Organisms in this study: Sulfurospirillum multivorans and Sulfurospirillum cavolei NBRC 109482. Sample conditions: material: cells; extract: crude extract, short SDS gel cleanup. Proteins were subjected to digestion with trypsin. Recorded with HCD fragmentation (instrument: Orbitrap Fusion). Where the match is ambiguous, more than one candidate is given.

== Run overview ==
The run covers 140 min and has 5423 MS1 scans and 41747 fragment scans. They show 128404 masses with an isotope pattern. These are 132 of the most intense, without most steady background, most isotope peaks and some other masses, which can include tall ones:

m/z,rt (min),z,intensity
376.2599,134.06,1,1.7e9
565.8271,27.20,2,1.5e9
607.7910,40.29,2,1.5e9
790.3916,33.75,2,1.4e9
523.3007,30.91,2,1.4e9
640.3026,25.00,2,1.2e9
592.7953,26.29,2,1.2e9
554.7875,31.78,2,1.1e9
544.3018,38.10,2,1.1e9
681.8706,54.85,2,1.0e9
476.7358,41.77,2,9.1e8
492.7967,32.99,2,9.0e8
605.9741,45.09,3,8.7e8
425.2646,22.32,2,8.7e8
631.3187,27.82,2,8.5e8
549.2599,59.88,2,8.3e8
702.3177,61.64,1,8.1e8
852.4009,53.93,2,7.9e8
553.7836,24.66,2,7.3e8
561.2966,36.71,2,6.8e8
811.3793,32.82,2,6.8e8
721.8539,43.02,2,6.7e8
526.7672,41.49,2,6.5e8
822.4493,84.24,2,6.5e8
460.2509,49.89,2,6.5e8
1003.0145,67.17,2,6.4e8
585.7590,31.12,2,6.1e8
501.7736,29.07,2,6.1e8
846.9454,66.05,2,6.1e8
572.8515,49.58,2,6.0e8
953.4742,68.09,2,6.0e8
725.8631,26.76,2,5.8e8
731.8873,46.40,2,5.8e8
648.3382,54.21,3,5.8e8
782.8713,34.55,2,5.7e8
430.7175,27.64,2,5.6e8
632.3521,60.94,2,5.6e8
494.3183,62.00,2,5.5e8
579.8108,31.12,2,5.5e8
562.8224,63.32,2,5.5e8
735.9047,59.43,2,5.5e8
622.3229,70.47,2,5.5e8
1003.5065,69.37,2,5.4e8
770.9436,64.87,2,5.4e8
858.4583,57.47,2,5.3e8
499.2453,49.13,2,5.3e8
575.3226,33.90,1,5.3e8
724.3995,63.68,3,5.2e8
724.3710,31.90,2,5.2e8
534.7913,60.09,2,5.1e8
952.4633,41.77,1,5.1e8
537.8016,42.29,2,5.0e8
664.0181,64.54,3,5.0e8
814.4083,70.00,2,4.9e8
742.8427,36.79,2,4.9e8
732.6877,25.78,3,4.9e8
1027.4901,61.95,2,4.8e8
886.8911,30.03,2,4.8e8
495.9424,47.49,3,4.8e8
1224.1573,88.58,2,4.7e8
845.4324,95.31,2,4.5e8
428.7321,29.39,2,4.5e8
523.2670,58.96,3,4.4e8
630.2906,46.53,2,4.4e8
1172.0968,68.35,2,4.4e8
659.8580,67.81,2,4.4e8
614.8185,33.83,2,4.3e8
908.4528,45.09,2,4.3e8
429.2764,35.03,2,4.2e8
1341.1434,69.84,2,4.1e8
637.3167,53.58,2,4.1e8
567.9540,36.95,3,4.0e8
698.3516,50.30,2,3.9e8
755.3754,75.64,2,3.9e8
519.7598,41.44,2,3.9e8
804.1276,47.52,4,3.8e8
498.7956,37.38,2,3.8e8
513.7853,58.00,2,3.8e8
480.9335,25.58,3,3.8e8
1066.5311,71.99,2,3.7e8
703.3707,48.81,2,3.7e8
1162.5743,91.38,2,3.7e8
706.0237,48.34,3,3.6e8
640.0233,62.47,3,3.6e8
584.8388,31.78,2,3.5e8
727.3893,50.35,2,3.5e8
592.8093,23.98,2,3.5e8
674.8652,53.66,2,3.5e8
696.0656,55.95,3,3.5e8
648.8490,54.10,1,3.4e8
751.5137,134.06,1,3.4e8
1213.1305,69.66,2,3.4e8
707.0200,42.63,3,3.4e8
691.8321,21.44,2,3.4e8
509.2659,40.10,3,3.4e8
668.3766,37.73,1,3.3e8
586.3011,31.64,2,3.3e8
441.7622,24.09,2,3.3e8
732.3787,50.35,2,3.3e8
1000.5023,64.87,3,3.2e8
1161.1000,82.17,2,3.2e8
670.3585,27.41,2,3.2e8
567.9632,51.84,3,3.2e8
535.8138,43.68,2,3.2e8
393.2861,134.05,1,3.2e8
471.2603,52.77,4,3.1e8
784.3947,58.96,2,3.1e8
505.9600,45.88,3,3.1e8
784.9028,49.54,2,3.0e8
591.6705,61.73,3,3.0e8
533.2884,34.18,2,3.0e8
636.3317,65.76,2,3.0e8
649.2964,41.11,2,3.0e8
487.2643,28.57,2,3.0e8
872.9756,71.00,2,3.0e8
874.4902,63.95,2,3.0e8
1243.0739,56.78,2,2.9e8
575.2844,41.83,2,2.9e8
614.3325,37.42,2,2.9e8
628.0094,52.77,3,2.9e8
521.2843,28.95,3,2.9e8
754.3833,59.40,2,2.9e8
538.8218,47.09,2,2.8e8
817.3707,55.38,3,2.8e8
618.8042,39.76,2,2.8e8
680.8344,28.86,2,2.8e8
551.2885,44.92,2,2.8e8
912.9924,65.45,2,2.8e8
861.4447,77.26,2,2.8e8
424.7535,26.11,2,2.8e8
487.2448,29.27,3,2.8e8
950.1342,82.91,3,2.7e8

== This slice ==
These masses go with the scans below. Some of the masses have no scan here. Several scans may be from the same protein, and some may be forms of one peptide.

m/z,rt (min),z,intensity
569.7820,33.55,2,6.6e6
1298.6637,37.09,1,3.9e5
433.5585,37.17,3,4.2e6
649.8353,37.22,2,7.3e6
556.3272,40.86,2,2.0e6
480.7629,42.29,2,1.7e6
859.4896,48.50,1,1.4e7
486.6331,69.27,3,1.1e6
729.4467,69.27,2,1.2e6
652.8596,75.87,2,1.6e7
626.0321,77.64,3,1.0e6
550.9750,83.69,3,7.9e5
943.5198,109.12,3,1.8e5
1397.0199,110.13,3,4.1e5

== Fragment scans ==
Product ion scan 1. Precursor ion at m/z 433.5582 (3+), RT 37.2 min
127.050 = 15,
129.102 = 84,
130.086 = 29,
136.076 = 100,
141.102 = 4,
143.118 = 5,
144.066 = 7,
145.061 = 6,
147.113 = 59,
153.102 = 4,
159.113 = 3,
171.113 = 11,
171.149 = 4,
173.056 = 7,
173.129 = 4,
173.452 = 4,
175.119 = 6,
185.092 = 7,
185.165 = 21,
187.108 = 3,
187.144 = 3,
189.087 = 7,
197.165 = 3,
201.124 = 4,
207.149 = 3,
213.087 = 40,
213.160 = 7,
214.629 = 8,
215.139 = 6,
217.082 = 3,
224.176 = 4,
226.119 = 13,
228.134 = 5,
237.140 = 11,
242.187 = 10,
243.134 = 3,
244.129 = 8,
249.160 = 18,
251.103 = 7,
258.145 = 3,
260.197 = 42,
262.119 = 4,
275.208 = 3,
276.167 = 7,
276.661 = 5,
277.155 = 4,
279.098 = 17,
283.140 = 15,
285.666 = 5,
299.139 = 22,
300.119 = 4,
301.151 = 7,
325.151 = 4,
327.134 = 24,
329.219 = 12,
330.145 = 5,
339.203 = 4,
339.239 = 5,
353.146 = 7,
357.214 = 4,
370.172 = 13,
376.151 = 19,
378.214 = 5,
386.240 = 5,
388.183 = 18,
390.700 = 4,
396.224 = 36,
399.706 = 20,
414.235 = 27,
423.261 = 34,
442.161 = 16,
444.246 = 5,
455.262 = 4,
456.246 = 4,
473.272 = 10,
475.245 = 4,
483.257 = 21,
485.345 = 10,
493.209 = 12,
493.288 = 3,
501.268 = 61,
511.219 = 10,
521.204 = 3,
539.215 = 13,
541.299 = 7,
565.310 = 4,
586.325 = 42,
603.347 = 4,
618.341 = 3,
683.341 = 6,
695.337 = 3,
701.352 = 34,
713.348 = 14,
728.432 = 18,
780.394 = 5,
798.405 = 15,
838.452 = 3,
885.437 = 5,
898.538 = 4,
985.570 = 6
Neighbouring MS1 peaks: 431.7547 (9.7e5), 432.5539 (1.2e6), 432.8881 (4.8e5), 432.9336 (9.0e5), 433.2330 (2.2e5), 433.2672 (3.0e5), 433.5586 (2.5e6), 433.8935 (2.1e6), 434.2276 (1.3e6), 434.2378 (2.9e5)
Peaks accounted for: y1 +K = 147.113, y2 +I = 260.197, y3 +Y = 423.261, y4 +Y = 586.325, y5 +D = 701.352, y6 +P = 798.405, y6(2+) = 399.706, y7 +S = 885.437, b2 +GD = 173.056, b3 +K = 301.151, b4 +L = 414.235, b5 +S = 501.268, b7 +PD = 713.348, y1-H2O = 129.102, y1-NH3 = 130.086, y2-H2O = 242.187, y5-H2O = 683.341, y6-H2O = 780.394, y6-H2O(2+) = 390.700, b3-H2O = 283.140, b4-H2O = 396.224, b5-H2O = 483.257, b7-H2O = 695.337, a2 = 145.061, a4 = 386.240, a5 = 473.272, internal LS-CO = 173.129, internal SP = 185.092, internal LS = 201.124, internal PD = 213.087, internal DK = 244.129, internal YI-CO = 249.160, internal DY-CO = 251.103, internal YI = 277.155, internal DY = 279.098, internal YY-CO = 299.139, internal SPD = 300.119, internal YY = 327.134, internal KLS = 329.219, internal DKL = 357.214, internal PDY = 376.151, internal DYY = 442.161, internal DKLS = 444.246, internal PDYY = 539.215, Imm-Y = 136.076
Ranked matches:
1. GDKLSPDYYIK (99%)
Source protein: Transaldolase (tal, A0AA86AKJ5)
Further peaks fit a co-eluting peptide: LVVSGIGGEPLKK, 3+, precursor 432.93. Ions: b2 = 213.160, y2 = 275.208, y4 = 485.345, y7 = 728.432, y9 = 898.538, y10 = 985.570

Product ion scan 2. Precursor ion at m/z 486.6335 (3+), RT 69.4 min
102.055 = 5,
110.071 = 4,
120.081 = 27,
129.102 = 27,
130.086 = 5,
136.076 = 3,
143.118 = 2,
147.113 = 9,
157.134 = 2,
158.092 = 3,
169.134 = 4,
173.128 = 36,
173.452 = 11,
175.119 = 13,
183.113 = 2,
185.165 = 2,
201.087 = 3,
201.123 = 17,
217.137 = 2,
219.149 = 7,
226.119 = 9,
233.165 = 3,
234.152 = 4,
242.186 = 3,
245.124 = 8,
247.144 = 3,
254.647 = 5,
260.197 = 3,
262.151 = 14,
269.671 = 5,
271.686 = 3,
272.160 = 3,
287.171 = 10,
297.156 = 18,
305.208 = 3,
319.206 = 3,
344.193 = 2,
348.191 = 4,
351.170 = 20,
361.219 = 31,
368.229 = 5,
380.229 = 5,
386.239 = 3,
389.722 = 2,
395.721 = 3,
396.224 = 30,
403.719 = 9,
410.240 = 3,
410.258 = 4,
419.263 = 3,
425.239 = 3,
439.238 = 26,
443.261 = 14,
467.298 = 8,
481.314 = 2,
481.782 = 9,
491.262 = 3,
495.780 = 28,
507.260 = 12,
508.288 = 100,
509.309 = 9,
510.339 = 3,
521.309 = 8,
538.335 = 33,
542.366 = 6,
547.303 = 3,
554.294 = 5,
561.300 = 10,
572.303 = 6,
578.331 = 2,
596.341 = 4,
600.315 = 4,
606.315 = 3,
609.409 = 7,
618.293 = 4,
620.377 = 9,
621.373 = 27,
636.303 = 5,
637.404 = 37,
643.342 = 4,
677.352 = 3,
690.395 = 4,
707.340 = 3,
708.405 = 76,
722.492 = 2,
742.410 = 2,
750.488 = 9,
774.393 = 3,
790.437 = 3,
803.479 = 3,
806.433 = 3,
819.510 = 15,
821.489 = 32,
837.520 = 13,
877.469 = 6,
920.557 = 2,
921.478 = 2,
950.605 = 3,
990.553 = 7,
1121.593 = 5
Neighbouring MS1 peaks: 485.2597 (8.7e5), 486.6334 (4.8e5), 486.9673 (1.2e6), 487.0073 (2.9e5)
Peaks accounted for: y1 +R = 175.119, y2 +S = 262.151, y3 +V = 361.219, y4 +F = 508.288, y4(2+) = 254.647, y5 +I = 621.373, y6 +S = 708.405, y7 +I = 821.489, y8 +V = 920.557, b2 +KL = 242.186, b4 +PQ = 467.298, b4(2+) = 234.152, b5 +A = 538.335, b5(2+) = 269.671, b6 +V = 637.404, b6(2+) = 319.206, b7 +I = 750.488, b8 +S = 837.520, b8(2+) = 419.263, b9 +I = 950.605, y1-NH3 = 158.092, y2-NH3 = 245.124, y3-NH3 = 344.193, y4-NH3 = 491.262, y6-H2O = 690.395, y7-H2O = 803.479, b5-NH3 = 521.309, b6-NH3 = 620.377, b8-H2O = 819.510, b8-H2O(2+) = 410.258, a5 = 510.339, a6 = 609.409, a7 = 722.492, internal IS-CO = 173.128, internal IS-H2O = 183.113, internal IS = 201.123, internal FV-CO = 219.149, internal PQ = 226.119, internal FV = 247.144, internal PQA = 297.156, internal SIF = 348.191, internal PQAV = 396.224, internal LPQA = 410.240, internal PQAVI = 509.309, internal PQAVIS = 596.341, Imm-F = 120.081
Ranked matches:
1. KLPQAVISIFVSR (99%)
Source protein: Transaldolase (tal, A0AA86AKJ5)

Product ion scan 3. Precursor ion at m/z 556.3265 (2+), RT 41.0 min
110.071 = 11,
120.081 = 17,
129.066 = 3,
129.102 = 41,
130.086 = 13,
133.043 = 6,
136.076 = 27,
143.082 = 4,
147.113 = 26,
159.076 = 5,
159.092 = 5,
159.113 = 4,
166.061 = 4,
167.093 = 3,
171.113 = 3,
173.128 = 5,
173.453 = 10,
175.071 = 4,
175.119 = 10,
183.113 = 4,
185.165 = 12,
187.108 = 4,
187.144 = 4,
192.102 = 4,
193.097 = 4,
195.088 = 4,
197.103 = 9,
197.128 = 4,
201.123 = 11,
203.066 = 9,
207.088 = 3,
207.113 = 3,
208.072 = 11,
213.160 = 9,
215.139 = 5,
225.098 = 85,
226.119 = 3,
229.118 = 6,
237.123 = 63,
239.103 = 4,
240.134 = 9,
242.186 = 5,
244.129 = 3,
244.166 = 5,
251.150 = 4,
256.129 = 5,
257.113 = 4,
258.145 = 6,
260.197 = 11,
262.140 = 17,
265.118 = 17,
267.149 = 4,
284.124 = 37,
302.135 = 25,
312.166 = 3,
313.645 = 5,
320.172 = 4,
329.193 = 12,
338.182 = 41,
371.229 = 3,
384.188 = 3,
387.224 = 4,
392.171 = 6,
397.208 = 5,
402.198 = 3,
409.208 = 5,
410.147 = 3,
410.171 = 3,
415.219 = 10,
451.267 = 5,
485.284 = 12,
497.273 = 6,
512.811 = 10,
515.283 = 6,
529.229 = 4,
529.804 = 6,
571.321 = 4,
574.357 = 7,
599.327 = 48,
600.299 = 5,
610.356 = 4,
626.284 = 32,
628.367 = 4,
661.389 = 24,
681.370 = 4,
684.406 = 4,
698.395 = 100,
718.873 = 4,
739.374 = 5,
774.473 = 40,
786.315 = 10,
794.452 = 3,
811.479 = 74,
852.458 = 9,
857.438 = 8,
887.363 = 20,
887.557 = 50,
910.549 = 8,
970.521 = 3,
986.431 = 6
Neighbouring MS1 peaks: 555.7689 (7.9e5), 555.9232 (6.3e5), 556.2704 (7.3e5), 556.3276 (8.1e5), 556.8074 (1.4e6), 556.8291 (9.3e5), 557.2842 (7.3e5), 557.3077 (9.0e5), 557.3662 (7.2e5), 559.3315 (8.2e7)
Peaks accounted for: y1 +K = 147.113, y2 +L = 260.197, y6 = 574.357, y7 +S = 661.389, y8 +L = 774.473, y9 +L = 887.557, y10(2+) +H = 512.811, b2 +SH = 225.098, b3 +L = 338.182, b4 +L = 451.267, b8 = 739.374, b9 +L = 852.458, y1-H2O = 129.102, y1-NH3 = 130.086, y2-H2O = 242.186, b2-H2O = 207.088, b3-H2O = 320.172, a2 = 197.103, internal LSG-H2O = 240.134, internal LSG = 258.145, internal LLSG = 371.229, Imm-H = 110.071
Ranked matches:
1. SHLLSGSGLLK (99%)
Source protein: Molybdopterin synthase catalytic subunit (moaE, A0AA86DZD1)
Further peaks fit a co-eluting peptide: TYASVLKQDDIVTC(cam)PHC(cam)GR, 4+, precursor 555.77. Ions: y1 = 175.119, b2 = 265.118, y3 = 392.171, y4 = 529.229, y5 = 626.284, y6 = 786.315, y7 = 887.363, y8 = 986.431

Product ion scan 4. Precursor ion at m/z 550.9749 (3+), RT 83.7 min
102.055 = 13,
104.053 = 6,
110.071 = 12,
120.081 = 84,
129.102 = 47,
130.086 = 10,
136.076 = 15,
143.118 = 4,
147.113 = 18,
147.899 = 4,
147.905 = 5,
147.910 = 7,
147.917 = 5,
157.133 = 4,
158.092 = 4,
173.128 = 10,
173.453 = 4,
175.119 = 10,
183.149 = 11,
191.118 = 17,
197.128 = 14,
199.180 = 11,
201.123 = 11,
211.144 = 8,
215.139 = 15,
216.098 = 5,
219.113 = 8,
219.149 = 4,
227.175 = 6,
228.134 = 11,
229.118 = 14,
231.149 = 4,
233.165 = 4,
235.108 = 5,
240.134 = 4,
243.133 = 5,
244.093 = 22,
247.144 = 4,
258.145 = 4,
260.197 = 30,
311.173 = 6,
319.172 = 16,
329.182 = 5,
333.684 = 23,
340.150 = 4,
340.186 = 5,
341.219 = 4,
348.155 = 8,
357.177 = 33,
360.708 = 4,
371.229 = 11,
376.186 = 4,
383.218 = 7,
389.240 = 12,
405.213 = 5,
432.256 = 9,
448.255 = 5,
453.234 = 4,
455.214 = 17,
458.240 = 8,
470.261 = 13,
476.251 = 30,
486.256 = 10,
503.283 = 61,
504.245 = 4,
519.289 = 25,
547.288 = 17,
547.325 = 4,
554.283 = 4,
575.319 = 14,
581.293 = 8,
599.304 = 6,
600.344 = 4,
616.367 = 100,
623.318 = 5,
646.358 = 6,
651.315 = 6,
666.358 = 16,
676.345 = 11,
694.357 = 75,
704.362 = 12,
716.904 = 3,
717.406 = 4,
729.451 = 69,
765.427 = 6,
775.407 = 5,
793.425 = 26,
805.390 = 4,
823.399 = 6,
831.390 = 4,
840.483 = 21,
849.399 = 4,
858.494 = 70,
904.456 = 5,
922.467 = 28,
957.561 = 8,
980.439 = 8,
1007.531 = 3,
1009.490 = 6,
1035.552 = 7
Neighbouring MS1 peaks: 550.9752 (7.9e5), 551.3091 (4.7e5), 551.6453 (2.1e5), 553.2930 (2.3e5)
Peaks accounted for: y1 +K = 147.113, y2 +L = 260.197, y3 +E = 389.240, y4 +N = 503.283, y5 +L = 616.367, y6 +I = 729.451, y7 +E = 858.494, y8 +V = 957.561, y12(2+) = 716.904, b2 +AF = 219.113, b4 +KE = 476.251, b5 +A = 547.288, b6 +F = 694.357, b7 +V = 793.425, b8 +E = 922.467, b9 +I = 1035.552, y1-H2O = 129.102, y1-NH3 = 130.086, y3-H2O = 371.229, y4-NH3 = 486.256, y7-H2O = 840.483, b4-H2O = 458.240, b6-H2O = 676.345, b7-H2O = 775.407, b8-H2O = 904.456, a2 = 191.118, a4 = 448.255, a5 = 519.289, a6 = 666.358, a7 = 765.427, internal IL-CO = 199.180, internal VE-CO = 201.123, internal EI-CO = 215.139, internal NE-CO = 216.098, internal FV-CO = 219.149, internal IL = 227.175, internal LN = 228.134, internal VE = 229.118, internal KE-H2O = 240.134, internal EI = 243.133, internal NE = 244.093, internal FV = 247.144, internal KE = 258.145, internal KEA-H2O = 311.173, internal KEA = 329.182, internal ILN = 341.219, internal EAF = 348.155, internal LNE = 357.177, internal FVE = 376.186, internal FKE = 405.213, internal EILN = 470.261, Imm-E = 102.055, Imm-F = 120.081, y12(2+)+i = 717.406
Ranked matches:
1. AFKEAFVEILNELK (99%)
Source protein: Transaldolase (tal, A0AA86AKJ5)

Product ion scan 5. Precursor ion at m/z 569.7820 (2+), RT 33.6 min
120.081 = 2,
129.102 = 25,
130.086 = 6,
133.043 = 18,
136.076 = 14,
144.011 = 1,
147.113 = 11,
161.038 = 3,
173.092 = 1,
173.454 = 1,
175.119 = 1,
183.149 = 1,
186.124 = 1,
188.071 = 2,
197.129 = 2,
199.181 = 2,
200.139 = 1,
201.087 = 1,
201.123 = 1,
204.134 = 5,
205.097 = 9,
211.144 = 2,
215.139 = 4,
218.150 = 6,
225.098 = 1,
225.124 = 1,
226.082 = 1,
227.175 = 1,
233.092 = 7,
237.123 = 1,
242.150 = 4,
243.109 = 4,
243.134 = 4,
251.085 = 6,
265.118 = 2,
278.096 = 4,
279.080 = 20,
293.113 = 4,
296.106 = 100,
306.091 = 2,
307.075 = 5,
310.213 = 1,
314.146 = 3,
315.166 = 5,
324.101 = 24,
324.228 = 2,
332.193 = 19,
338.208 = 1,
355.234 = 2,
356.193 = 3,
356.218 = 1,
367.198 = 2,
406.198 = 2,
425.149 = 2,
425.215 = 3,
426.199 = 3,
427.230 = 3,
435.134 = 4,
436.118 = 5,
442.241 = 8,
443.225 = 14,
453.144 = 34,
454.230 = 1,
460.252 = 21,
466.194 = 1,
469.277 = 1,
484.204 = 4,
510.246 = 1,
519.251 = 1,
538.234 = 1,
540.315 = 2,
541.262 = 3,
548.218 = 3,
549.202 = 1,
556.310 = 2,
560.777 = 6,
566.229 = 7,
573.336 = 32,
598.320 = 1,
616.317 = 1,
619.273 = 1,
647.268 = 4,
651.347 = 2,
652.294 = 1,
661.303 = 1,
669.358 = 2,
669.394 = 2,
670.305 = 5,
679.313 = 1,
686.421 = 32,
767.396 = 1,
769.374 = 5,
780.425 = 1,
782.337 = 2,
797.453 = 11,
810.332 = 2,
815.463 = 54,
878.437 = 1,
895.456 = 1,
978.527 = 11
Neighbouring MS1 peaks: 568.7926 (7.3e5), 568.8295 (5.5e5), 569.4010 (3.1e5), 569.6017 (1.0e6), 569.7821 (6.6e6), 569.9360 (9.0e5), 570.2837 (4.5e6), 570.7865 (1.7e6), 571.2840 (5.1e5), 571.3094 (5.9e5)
Peaks accounted for: y1 +K = 147.113, y2 +A = 218.150, y3 +N = 332.193, y4 +Q = 460.252, y5 +I = 573.336, y6 +L = 686.421, y7 +E = 815.463, y8 +Y = 978.527, b2 +C(cam)Y = 324.101, b3 +E = 453.144, b4 +L = 566.229, b5 +I = 679.313, y1-H2O = 129.102, y1-NH3 = 130.086, y2-H2O = 200.139, y2-NH3 = 201.123, y3-NH3 = 315.166, y4-H2O = 442.241, y4-NH3 = 443.225, y5-NH3 = 556.310, y6-NH3 = 669.394, y7-H2O = 797.453, b2-H2O = 306.091, b3-H2O = 435.134, b4-H2O = 548.218, b5-H2O = 661.303, a1 = 133.043, a2 = 296.106, a3 = 425.149, a4 = 538.234, precursor-H2O(2+) = 560.777, internal LI-CO = 199.181, internal EL-CO = 215.139, internal EL-H2O = 225.124, internal LI = 227.175, internal IQ = 242.150, internal QN = 243.109, internal EL = 243.134, internal YE-CO = 265.118, internal YE = 293.113, internal QNA = 314.146, internal ELI-H2O = 338.208, internal LIQ = 355.234, internal IQN = 356.193, internal ELI = 356.218, internal YEL = 406.198, internal IQNA = 427.230, internal LIQN = 469.277, Imm-Y = 136.076
Ranked matches:
1. C(cam)YELIQNAK (99%)
Source protein: Transaldolase (tal, A0AA86AKJ5)

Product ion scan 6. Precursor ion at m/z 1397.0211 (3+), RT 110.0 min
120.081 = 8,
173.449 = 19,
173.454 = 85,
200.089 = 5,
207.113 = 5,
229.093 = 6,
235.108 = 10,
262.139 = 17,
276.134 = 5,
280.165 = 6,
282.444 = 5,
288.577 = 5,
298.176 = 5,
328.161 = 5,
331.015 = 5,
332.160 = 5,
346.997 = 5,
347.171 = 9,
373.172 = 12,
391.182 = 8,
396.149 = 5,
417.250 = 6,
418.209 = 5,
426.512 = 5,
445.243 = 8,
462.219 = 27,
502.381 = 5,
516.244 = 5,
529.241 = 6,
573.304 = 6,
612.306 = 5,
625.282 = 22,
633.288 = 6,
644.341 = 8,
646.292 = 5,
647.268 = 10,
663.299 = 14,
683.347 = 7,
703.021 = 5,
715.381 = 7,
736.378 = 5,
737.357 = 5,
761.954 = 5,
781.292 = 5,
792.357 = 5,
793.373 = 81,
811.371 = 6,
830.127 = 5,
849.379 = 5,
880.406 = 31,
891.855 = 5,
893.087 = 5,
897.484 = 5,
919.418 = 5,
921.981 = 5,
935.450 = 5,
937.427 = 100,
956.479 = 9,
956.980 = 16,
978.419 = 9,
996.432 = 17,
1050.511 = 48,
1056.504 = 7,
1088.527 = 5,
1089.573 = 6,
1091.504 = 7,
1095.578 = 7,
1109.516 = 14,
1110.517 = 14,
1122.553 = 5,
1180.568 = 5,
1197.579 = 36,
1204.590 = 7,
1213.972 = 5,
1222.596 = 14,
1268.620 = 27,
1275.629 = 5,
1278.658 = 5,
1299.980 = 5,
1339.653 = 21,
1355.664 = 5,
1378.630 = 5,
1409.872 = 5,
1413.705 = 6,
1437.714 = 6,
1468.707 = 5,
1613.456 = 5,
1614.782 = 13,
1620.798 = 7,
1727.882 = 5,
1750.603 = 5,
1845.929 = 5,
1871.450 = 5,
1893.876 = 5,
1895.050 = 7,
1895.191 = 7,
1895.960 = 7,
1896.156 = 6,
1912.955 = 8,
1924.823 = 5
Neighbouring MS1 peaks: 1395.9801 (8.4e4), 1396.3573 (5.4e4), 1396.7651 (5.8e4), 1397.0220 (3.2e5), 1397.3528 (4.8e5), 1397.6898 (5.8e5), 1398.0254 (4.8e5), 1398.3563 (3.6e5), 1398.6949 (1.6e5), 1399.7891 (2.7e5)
Peaks accounted for: y2 +DK = 262.139, y3 +E = 391.182, y4 +A = 462.219, y5 +Y = 625.282, y7 +PA = 793.373, y8 +S = 880.406, y9 +G = 937.427, y10 +L = 1050.511, y11 +F = 1197.579, y12 +A = 1268.620, y13 +A = 1339.653, y15 +FQ = 1614.782, y18(2+) +PSI = 956.479, b2 +SF = 235.108, b6 = 663.299, b9 +FGE = 996.432, b10 +L = 1109.516, b11 +I = 1222.596, b15 = 1620.798, y3-H2O = 373.172, y9-H2O = 919.418, b5-H2O = 516.244, b7-H2O = 792.357, b8-H2O = 849.379, b9-H2O = 978.419, b10-H2O = 1091.504, b11-H2O = 1204.590, b12-H2O = 1275.629, a2 = 207.113, internal NN = 229.093, internal FQ = 276.134, internal PSI-H2O = 280.165, internal PSI = 298.176, internal NNV = 328.161, internal PAY = 332.160, internal FQA = 347.171, internal FQAA = 418.209, internal PSIF = 445.243, internal PSIFQ = 573.304, internal PSIFQA = 644.341, internal PAYAED = 647.268, Imm-F = 120.081, y18(2+)+i = 956.980, b10+i = 1110.517
Ranked matches:
1. SFLEGEFGELIANNVVNAATSNPSIFQAAFLGSPAYAEDK (99%)
Source protein: Transaldolase (tal, A0AA86AKJ5)

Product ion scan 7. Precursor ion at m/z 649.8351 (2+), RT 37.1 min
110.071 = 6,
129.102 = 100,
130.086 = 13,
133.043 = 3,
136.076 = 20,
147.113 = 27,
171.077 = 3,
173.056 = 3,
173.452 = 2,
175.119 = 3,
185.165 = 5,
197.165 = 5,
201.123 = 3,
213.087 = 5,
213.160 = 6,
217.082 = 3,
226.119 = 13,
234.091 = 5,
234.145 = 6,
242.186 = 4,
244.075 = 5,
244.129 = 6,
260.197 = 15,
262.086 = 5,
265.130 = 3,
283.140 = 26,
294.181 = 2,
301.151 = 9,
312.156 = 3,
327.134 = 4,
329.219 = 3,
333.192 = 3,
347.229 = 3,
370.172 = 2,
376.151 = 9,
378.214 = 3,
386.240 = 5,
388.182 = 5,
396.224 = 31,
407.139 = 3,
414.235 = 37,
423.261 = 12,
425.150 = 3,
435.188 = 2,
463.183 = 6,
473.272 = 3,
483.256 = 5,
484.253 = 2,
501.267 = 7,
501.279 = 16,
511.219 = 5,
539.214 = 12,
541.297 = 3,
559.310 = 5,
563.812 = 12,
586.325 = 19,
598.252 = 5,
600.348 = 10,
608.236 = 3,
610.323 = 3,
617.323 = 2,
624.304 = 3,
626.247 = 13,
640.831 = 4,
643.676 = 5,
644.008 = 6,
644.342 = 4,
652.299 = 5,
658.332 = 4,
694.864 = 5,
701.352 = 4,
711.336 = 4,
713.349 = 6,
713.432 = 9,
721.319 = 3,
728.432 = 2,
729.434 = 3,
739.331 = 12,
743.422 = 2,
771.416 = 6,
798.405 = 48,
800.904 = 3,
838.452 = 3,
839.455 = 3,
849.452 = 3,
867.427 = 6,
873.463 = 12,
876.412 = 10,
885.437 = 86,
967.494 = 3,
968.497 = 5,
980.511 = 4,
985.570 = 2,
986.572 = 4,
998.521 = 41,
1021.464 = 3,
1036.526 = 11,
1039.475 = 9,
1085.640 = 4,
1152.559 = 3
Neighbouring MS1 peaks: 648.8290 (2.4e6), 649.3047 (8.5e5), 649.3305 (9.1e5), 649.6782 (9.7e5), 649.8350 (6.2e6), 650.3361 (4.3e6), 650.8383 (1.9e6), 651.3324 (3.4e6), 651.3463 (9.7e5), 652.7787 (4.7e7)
Same neutral mass as scan 1, at another charge and at about the same time. Shared peaks include scan 1's b7, y1, y2, y3, y4, y5, y6 and y7.
Peaks accounted for: y1 +K = 147.113, y2 +I = 260.197, y3 +Y = 423.261, y4 +Y = 586.325, y5 +D = 701.352, y6 +P = 798.405, y7 +S = 885.437, y8 +L = 998.521, y9(2+) +K = 563.812, b2 +GD = 173.056, b3 +K = 301.151, b4 +L = 414.235, b5 +S = 501.267, b7 +PD = 713.349, b8 +Y = 876.412, b9 +Y = 1039.475, b10 +I = 1152.559, y1-H2O = 129.102, y1-NH3 = 130.086, y2-H2O = 242.186, y7-H2O = 867.427, y8-H2O = 980.511, b3-H2O = 283.140, b4-H2O = 396.224, b5-H2O = 483.256, b9-H2O = 1021.464, a4 = 386.240, a5 = 473.272, precursor-H2O(2+) = 640.831, internal LS = 201.123, internal PD = 213.087, internal DK = 244.129, internal YY = 327.134, internal KLS = 329.219, internal PDY = 376.151, internal SPDY = 463.183, internal PDYY = 539.214, internal PDYYI = 652.299, Imm-Y = 136.076
Ranked matches:
1. GDKLSPDYYIK (99%)
Source protein: Transaldolase (tal, A0AA86AKJ5)
Further peaks fit a co-eluting peptide: RVESWIHTNHKPDISK, 3+, precursor 649.68. Ions: y2 = 234.145, y3 = 347.229, y5 = 559.310, b5 = 658.332, b6 = 771.416

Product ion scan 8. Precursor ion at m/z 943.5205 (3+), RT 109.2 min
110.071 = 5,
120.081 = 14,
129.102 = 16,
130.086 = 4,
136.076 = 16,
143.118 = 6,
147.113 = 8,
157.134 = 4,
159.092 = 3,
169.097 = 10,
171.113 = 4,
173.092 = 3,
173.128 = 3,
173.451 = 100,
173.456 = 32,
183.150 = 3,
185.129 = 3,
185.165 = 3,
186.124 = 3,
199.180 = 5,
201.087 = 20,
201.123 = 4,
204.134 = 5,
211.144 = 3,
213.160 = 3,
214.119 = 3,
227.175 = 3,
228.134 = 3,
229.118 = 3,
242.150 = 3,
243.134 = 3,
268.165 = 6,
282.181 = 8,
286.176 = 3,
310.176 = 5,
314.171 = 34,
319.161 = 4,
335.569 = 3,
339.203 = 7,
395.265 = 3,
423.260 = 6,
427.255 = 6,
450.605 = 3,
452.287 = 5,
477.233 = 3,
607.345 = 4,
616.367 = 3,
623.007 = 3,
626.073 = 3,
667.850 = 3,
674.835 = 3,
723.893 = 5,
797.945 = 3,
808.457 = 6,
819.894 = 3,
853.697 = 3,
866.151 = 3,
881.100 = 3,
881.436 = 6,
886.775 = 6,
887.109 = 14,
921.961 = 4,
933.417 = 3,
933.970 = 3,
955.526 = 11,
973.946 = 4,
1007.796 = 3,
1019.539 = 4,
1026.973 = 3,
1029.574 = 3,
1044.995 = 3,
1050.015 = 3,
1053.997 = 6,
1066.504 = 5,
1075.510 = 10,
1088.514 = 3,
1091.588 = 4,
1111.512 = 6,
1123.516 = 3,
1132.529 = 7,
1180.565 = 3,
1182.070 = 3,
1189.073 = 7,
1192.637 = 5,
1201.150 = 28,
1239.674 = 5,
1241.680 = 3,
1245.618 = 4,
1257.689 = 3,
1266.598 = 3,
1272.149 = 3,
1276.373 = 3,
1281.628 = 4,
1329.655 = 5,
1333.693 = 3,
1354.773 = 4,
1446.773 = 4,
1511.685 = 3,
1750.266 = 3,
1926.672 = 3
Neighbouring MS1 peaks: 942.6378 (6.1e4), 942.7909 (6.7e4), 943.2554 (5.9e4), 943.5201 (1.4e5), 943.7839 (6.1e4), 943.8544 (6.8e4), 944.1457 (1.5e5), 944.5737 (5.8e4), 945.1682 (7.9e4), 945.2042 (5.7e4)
Peaks accounted for: nothing assigned
Ranked matches: unidentified
Several fragments fit a peptide of similar m/z: AEIIPLSRPYTLYAGNLFSAQVLYK, 3+, precursor 943.19. Ions: y1 = 147.113, b2 = 201.087, y2 = 310.176, b3 = 314.171, y3 = 423.260, b4 = 427.255, y7 = 808.457, y8 = 955.526, y11 = 1239.674, b12 = 1354.773

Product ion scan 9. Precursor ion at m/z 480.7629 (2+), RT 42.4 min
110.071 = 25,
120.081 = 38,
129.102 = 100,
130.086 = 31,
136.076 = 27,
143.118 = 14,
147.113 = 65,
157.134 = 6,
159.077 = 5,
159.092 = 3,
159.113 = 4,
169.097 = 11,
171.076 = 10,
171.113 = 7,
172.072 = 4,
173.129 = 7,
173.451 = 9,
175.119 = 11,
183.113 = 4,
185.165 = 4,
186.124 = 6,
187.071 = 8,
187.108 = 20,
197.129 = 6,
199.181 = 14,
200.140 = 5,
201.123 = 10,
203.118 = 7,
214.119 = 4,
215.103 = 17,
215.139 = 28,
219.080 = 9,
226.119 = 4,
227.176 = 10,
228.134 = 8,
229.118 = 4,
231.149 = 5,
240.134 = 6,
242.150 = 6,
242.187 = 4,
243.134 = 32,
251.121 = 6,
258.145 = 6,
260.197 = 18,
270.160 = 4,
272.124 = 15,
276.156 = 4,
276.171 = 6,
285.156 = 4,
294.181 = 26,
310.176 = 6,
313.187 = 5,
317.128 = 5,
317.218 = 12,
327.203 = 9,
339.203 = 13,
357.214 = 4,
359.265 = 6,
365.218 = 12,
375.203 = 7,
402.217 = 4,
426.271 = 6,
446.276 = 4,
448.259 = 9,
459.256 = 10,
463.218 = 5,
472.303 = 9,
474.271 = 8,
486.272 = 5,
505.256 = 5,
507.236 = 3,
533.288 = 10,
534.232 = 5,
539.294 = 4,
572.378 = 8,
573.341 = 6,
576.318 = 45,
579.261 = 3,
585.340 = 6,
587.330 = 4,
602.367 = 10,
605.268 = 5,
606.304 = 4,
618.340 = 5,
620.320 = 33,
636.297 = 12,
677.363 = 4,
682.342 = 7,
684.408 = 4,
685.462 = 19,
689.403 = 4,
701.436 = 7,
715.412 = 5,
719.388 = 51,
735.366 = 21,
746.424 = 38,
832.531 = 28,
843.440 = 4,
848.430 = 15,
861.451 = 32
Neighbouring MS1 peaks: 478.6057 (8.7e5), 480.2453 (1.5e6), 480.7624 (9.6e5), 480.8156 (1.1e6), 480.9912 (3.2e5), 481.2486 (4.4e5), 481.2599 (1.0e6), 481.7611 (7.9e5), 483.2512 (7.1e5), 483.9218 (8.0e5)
Peaks accounted for: y1 +K = 147.113, y2 +L = 260.197, y3 +G = 317.218, y4 +M = 448.259, y6 +GA = 576.318, y7 +I = 689.403, y8 +G = 746.424, y9 +D = 861.451, b2 +VD = 215.103, b3 +G = 272.124, y1-H2O = 129.102, y1-NH3 = 130.086, y2-H2O = 242.187, y9-H2O = 843.440, a2 = 187.108, internal GIG = 228.134, internal IGA = 242.150, internal GAMG = 317.128
Ranked matches:
1. VDGIGAMGLK (99%)
Source protein: Alkylphosphonate utilization operon protein PhnA (SMUL_2200, A0AA86APV0)

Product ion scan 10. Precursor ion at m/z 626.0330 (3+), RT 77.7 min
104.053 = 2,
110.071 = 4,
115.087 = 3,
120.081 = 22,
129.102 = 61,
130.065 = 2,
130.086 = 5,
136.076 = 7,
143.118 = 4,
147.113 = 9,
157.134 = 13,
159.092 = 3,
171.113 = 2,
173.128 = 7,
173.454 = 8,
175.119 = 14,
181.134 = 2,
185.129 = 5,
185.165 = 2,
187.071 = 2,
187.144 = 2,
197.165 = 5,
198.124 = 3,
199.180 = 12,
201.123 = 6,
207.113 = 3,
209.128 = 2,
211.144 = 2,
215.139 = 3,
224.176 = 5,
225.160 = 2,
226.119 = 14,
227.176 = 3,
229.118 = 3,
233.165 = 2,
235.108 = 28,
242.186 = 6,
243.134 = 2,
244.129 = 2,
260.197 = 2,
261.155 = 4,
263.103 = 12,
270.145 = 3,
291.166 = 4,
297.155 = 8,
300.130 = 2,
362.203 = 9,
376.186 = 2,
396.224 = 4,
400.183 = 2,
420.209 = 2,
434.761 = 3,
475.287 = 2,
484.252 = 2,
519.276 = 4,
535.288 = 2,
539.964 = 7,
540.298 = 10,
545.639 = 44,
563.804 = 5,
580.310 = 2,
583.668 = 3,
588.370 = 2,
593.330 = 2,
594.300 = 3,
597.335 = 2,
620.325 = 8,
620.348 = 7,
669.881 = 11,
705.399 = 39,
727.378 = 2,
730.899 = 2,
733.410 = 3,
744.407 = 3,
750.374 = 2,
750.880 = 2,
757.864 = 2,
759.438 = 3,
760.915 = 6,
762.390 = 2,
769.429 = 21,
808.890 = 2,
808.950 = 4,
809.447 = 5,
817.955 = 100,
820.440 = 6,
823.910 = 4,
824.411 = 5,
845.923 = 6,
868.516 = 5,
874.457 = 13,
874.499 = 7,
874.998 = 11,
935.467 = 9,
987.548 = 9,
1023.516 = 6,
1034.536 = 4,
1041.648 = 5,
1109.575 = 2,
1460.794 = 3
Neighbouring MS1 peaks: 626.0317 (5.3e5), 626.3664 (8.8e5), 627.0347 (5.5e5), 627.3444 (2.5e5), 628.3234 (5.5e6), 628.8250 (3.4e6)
Peaks accounted for: y1 +R = 175.119, y9(2+) = 563.804, y10(2+) +I = 620.348, y11(2+) +V = 669.881, y12(2+) +A = 705.399, y13(2+) +Q = 769.429, y14(2+) +P = 817.955, y14(3+) = 545.639, y15(2+) +L = 874.499, b2 +KL = 242.186, y6-NH3 = 762.390, y9-NH3 = 1109.575, y13-NH3(2+) = 760.915, y14-H2O(2+) = 808.950, y14-NH3(2+) = 809.447, b2-H2O = 224.176, b2-NH3 = 225.160, b5-NH3(2+) = 261.155, internal PQA = 297.155, internal PQAV = 396.224, Imm-F = 120.081, y15(2+)+i = 874.998
Ranked matches:
1. KLPQAVISIFVSRFDR (99%)
Source protein: Transaldolase (tal, A0AA86AKJ5)

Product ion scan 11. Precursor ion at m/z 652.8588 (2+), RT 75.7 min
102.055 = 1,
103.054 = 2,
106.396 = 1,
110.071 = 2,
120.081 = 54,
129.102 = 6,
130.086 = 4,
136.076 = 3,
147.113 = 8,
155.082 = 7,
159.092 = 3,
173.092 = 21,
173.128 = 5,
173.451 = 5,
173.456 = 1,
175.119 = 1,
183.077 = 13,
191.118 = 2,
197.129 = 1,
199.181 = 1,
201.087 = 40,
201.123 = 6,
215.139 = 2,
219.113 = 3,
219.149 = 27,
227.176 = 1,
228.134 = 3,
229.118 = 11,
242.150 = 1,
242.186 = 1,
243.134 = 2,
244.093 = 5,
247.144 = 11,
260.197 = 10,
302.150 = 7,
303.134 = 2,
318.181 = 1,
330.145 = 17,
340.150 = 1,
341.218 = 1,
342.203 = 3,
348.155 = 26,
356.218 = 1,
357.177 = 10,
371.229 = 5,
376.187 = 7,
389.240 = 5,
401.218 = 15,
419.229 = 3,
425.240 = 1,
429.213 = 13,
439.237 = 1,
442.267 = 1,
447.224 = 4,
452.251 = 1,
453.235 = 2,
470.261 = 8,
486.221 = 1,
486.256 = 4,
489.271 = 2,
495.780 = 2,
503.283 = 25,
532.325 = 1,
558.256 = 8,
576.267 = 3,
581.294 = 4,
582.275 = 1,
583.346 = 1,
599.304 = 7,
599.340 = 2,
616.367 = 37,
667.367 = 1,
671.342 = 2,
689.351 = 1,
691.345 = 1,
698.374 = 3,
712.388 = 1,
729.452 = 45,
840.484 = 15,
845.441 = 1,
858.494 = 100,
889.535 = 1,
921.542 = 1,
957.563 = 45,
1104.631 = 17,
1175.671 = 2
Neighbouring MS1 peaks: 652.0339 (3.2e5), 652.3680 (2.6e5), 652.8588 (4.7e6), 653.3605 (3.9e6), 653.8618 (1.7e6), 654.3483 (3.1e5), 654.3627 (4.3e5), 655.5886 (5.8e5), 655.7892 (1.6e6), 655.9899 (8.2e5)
Relative to scan 4, the neutral mass is about 346.20 Da lighter. Shared peaks include that scan's y1, y2, y3, y4, y5, y6, y7 and y8. Shifted by that mass: scan 4's b5 to 201.087 (b2 here), b6 to 348.155 (b3 here), b7 to 447.224 (b4 here), b8 to 576.267 (b5 here), b9 to 689.351 (b6 here).
Peaks accounted for: y1 +K = 147.113, y2 +L = 260.197, y3 +E = 389.240, y4 +N = 503.283, y5 +L = 616.367, y6 +I = 729.452, y7 +E = 858.494, y8 +V = 957.563, y9 +F = 1104.631, y10 +A = 1175.671, b2 +EA = 201.087, b3 +F = 348.155, b4 +V = 447.224, b5 +E = 576.267, b6 +I = 689.351, y1-H2O = 129.102, y1-NH3 = 130.086, y2-H2O = 242.186, y3-H2O = 371.229, y4-NH3 = 486.256, y5-NH3 = 599.340, y7-H2O = 840.484, b2-H2O = 183.077, b3-H2O = 330.145, b4-H2O = 429.213, b5-H2O = 558.256, b6-H2O = 671.342, a1 = 102.055, a2 = 173.092, a4 = 419.229, internal AF-CO = 191.118, internal IL-CO = 199.181, internal VE-CO = 201.123, internal EI-CO = 215.139, internal AF = 219.113, internal FV-CO = 219.149, internal IL = 227.176, internal LN = 228.134, internal VE = 229.118, internal EI = 243.134, internal NE = 244.093, internal FV = 247.144, internal AFV = 318.181, internal ILN = 341.218, internal VEI = 342.203, internal EIL = 356.218, internal LNE = 357.177, internal FVE = 376.187, internal EILN = 470.261, internal FVEI = 489.271, Imm-F = 120.081
Ranked matches:
1. EAFVEILNELK (99%)
Source protein: Transaldolase (tal, A0AA86AKJ5)

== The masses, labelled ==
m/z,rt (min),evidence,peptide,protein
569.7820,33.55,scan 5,C(cam)YELIQNAK,tal
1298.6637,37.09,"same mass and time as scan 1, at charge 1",GDKLSPDYYIK,tal
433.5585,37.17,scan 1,GDKLSPDYYIK,tal
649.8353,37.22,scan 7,GDKLSPDYYIK,tal
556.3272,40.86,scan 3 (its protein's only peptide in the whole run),SHLLSGSGLLK,moaE (rests on one peptide)
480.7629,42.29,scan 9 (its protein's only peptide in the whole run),VDGIGAMGLK,Alkylphosphonate utilization operon protein PhnA (A0AA86APV0) (rests on one peptide)
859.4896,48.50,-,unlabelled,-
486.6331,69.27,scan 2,KLPQAVISIFVSR,tal
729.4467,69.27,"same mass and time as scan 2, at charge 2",KLPQAVISIFVSR,tal
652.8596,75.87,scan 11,EAFVEILNELK,tal
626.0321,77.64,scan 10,KLPQAVISIFVSRFDR,tal
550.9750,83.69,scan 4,AFKEAFVEILNELK,tal
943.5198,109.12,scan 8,unlabelled,-
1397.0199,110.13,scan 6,SFLEGEFGELIANNVVNAATSNPSIFQAAFLGSPAYAEDK,tal

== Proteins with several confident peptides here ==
- Scans 1, 2, 4, 5, 6, 7, 10 and 11: 7 peptides of Transaldolase (tal, A0AA86AKJ5). These scans cover residues 18-57, 183-198, 222-230, 245-255 and 319-332 of its 332 residues.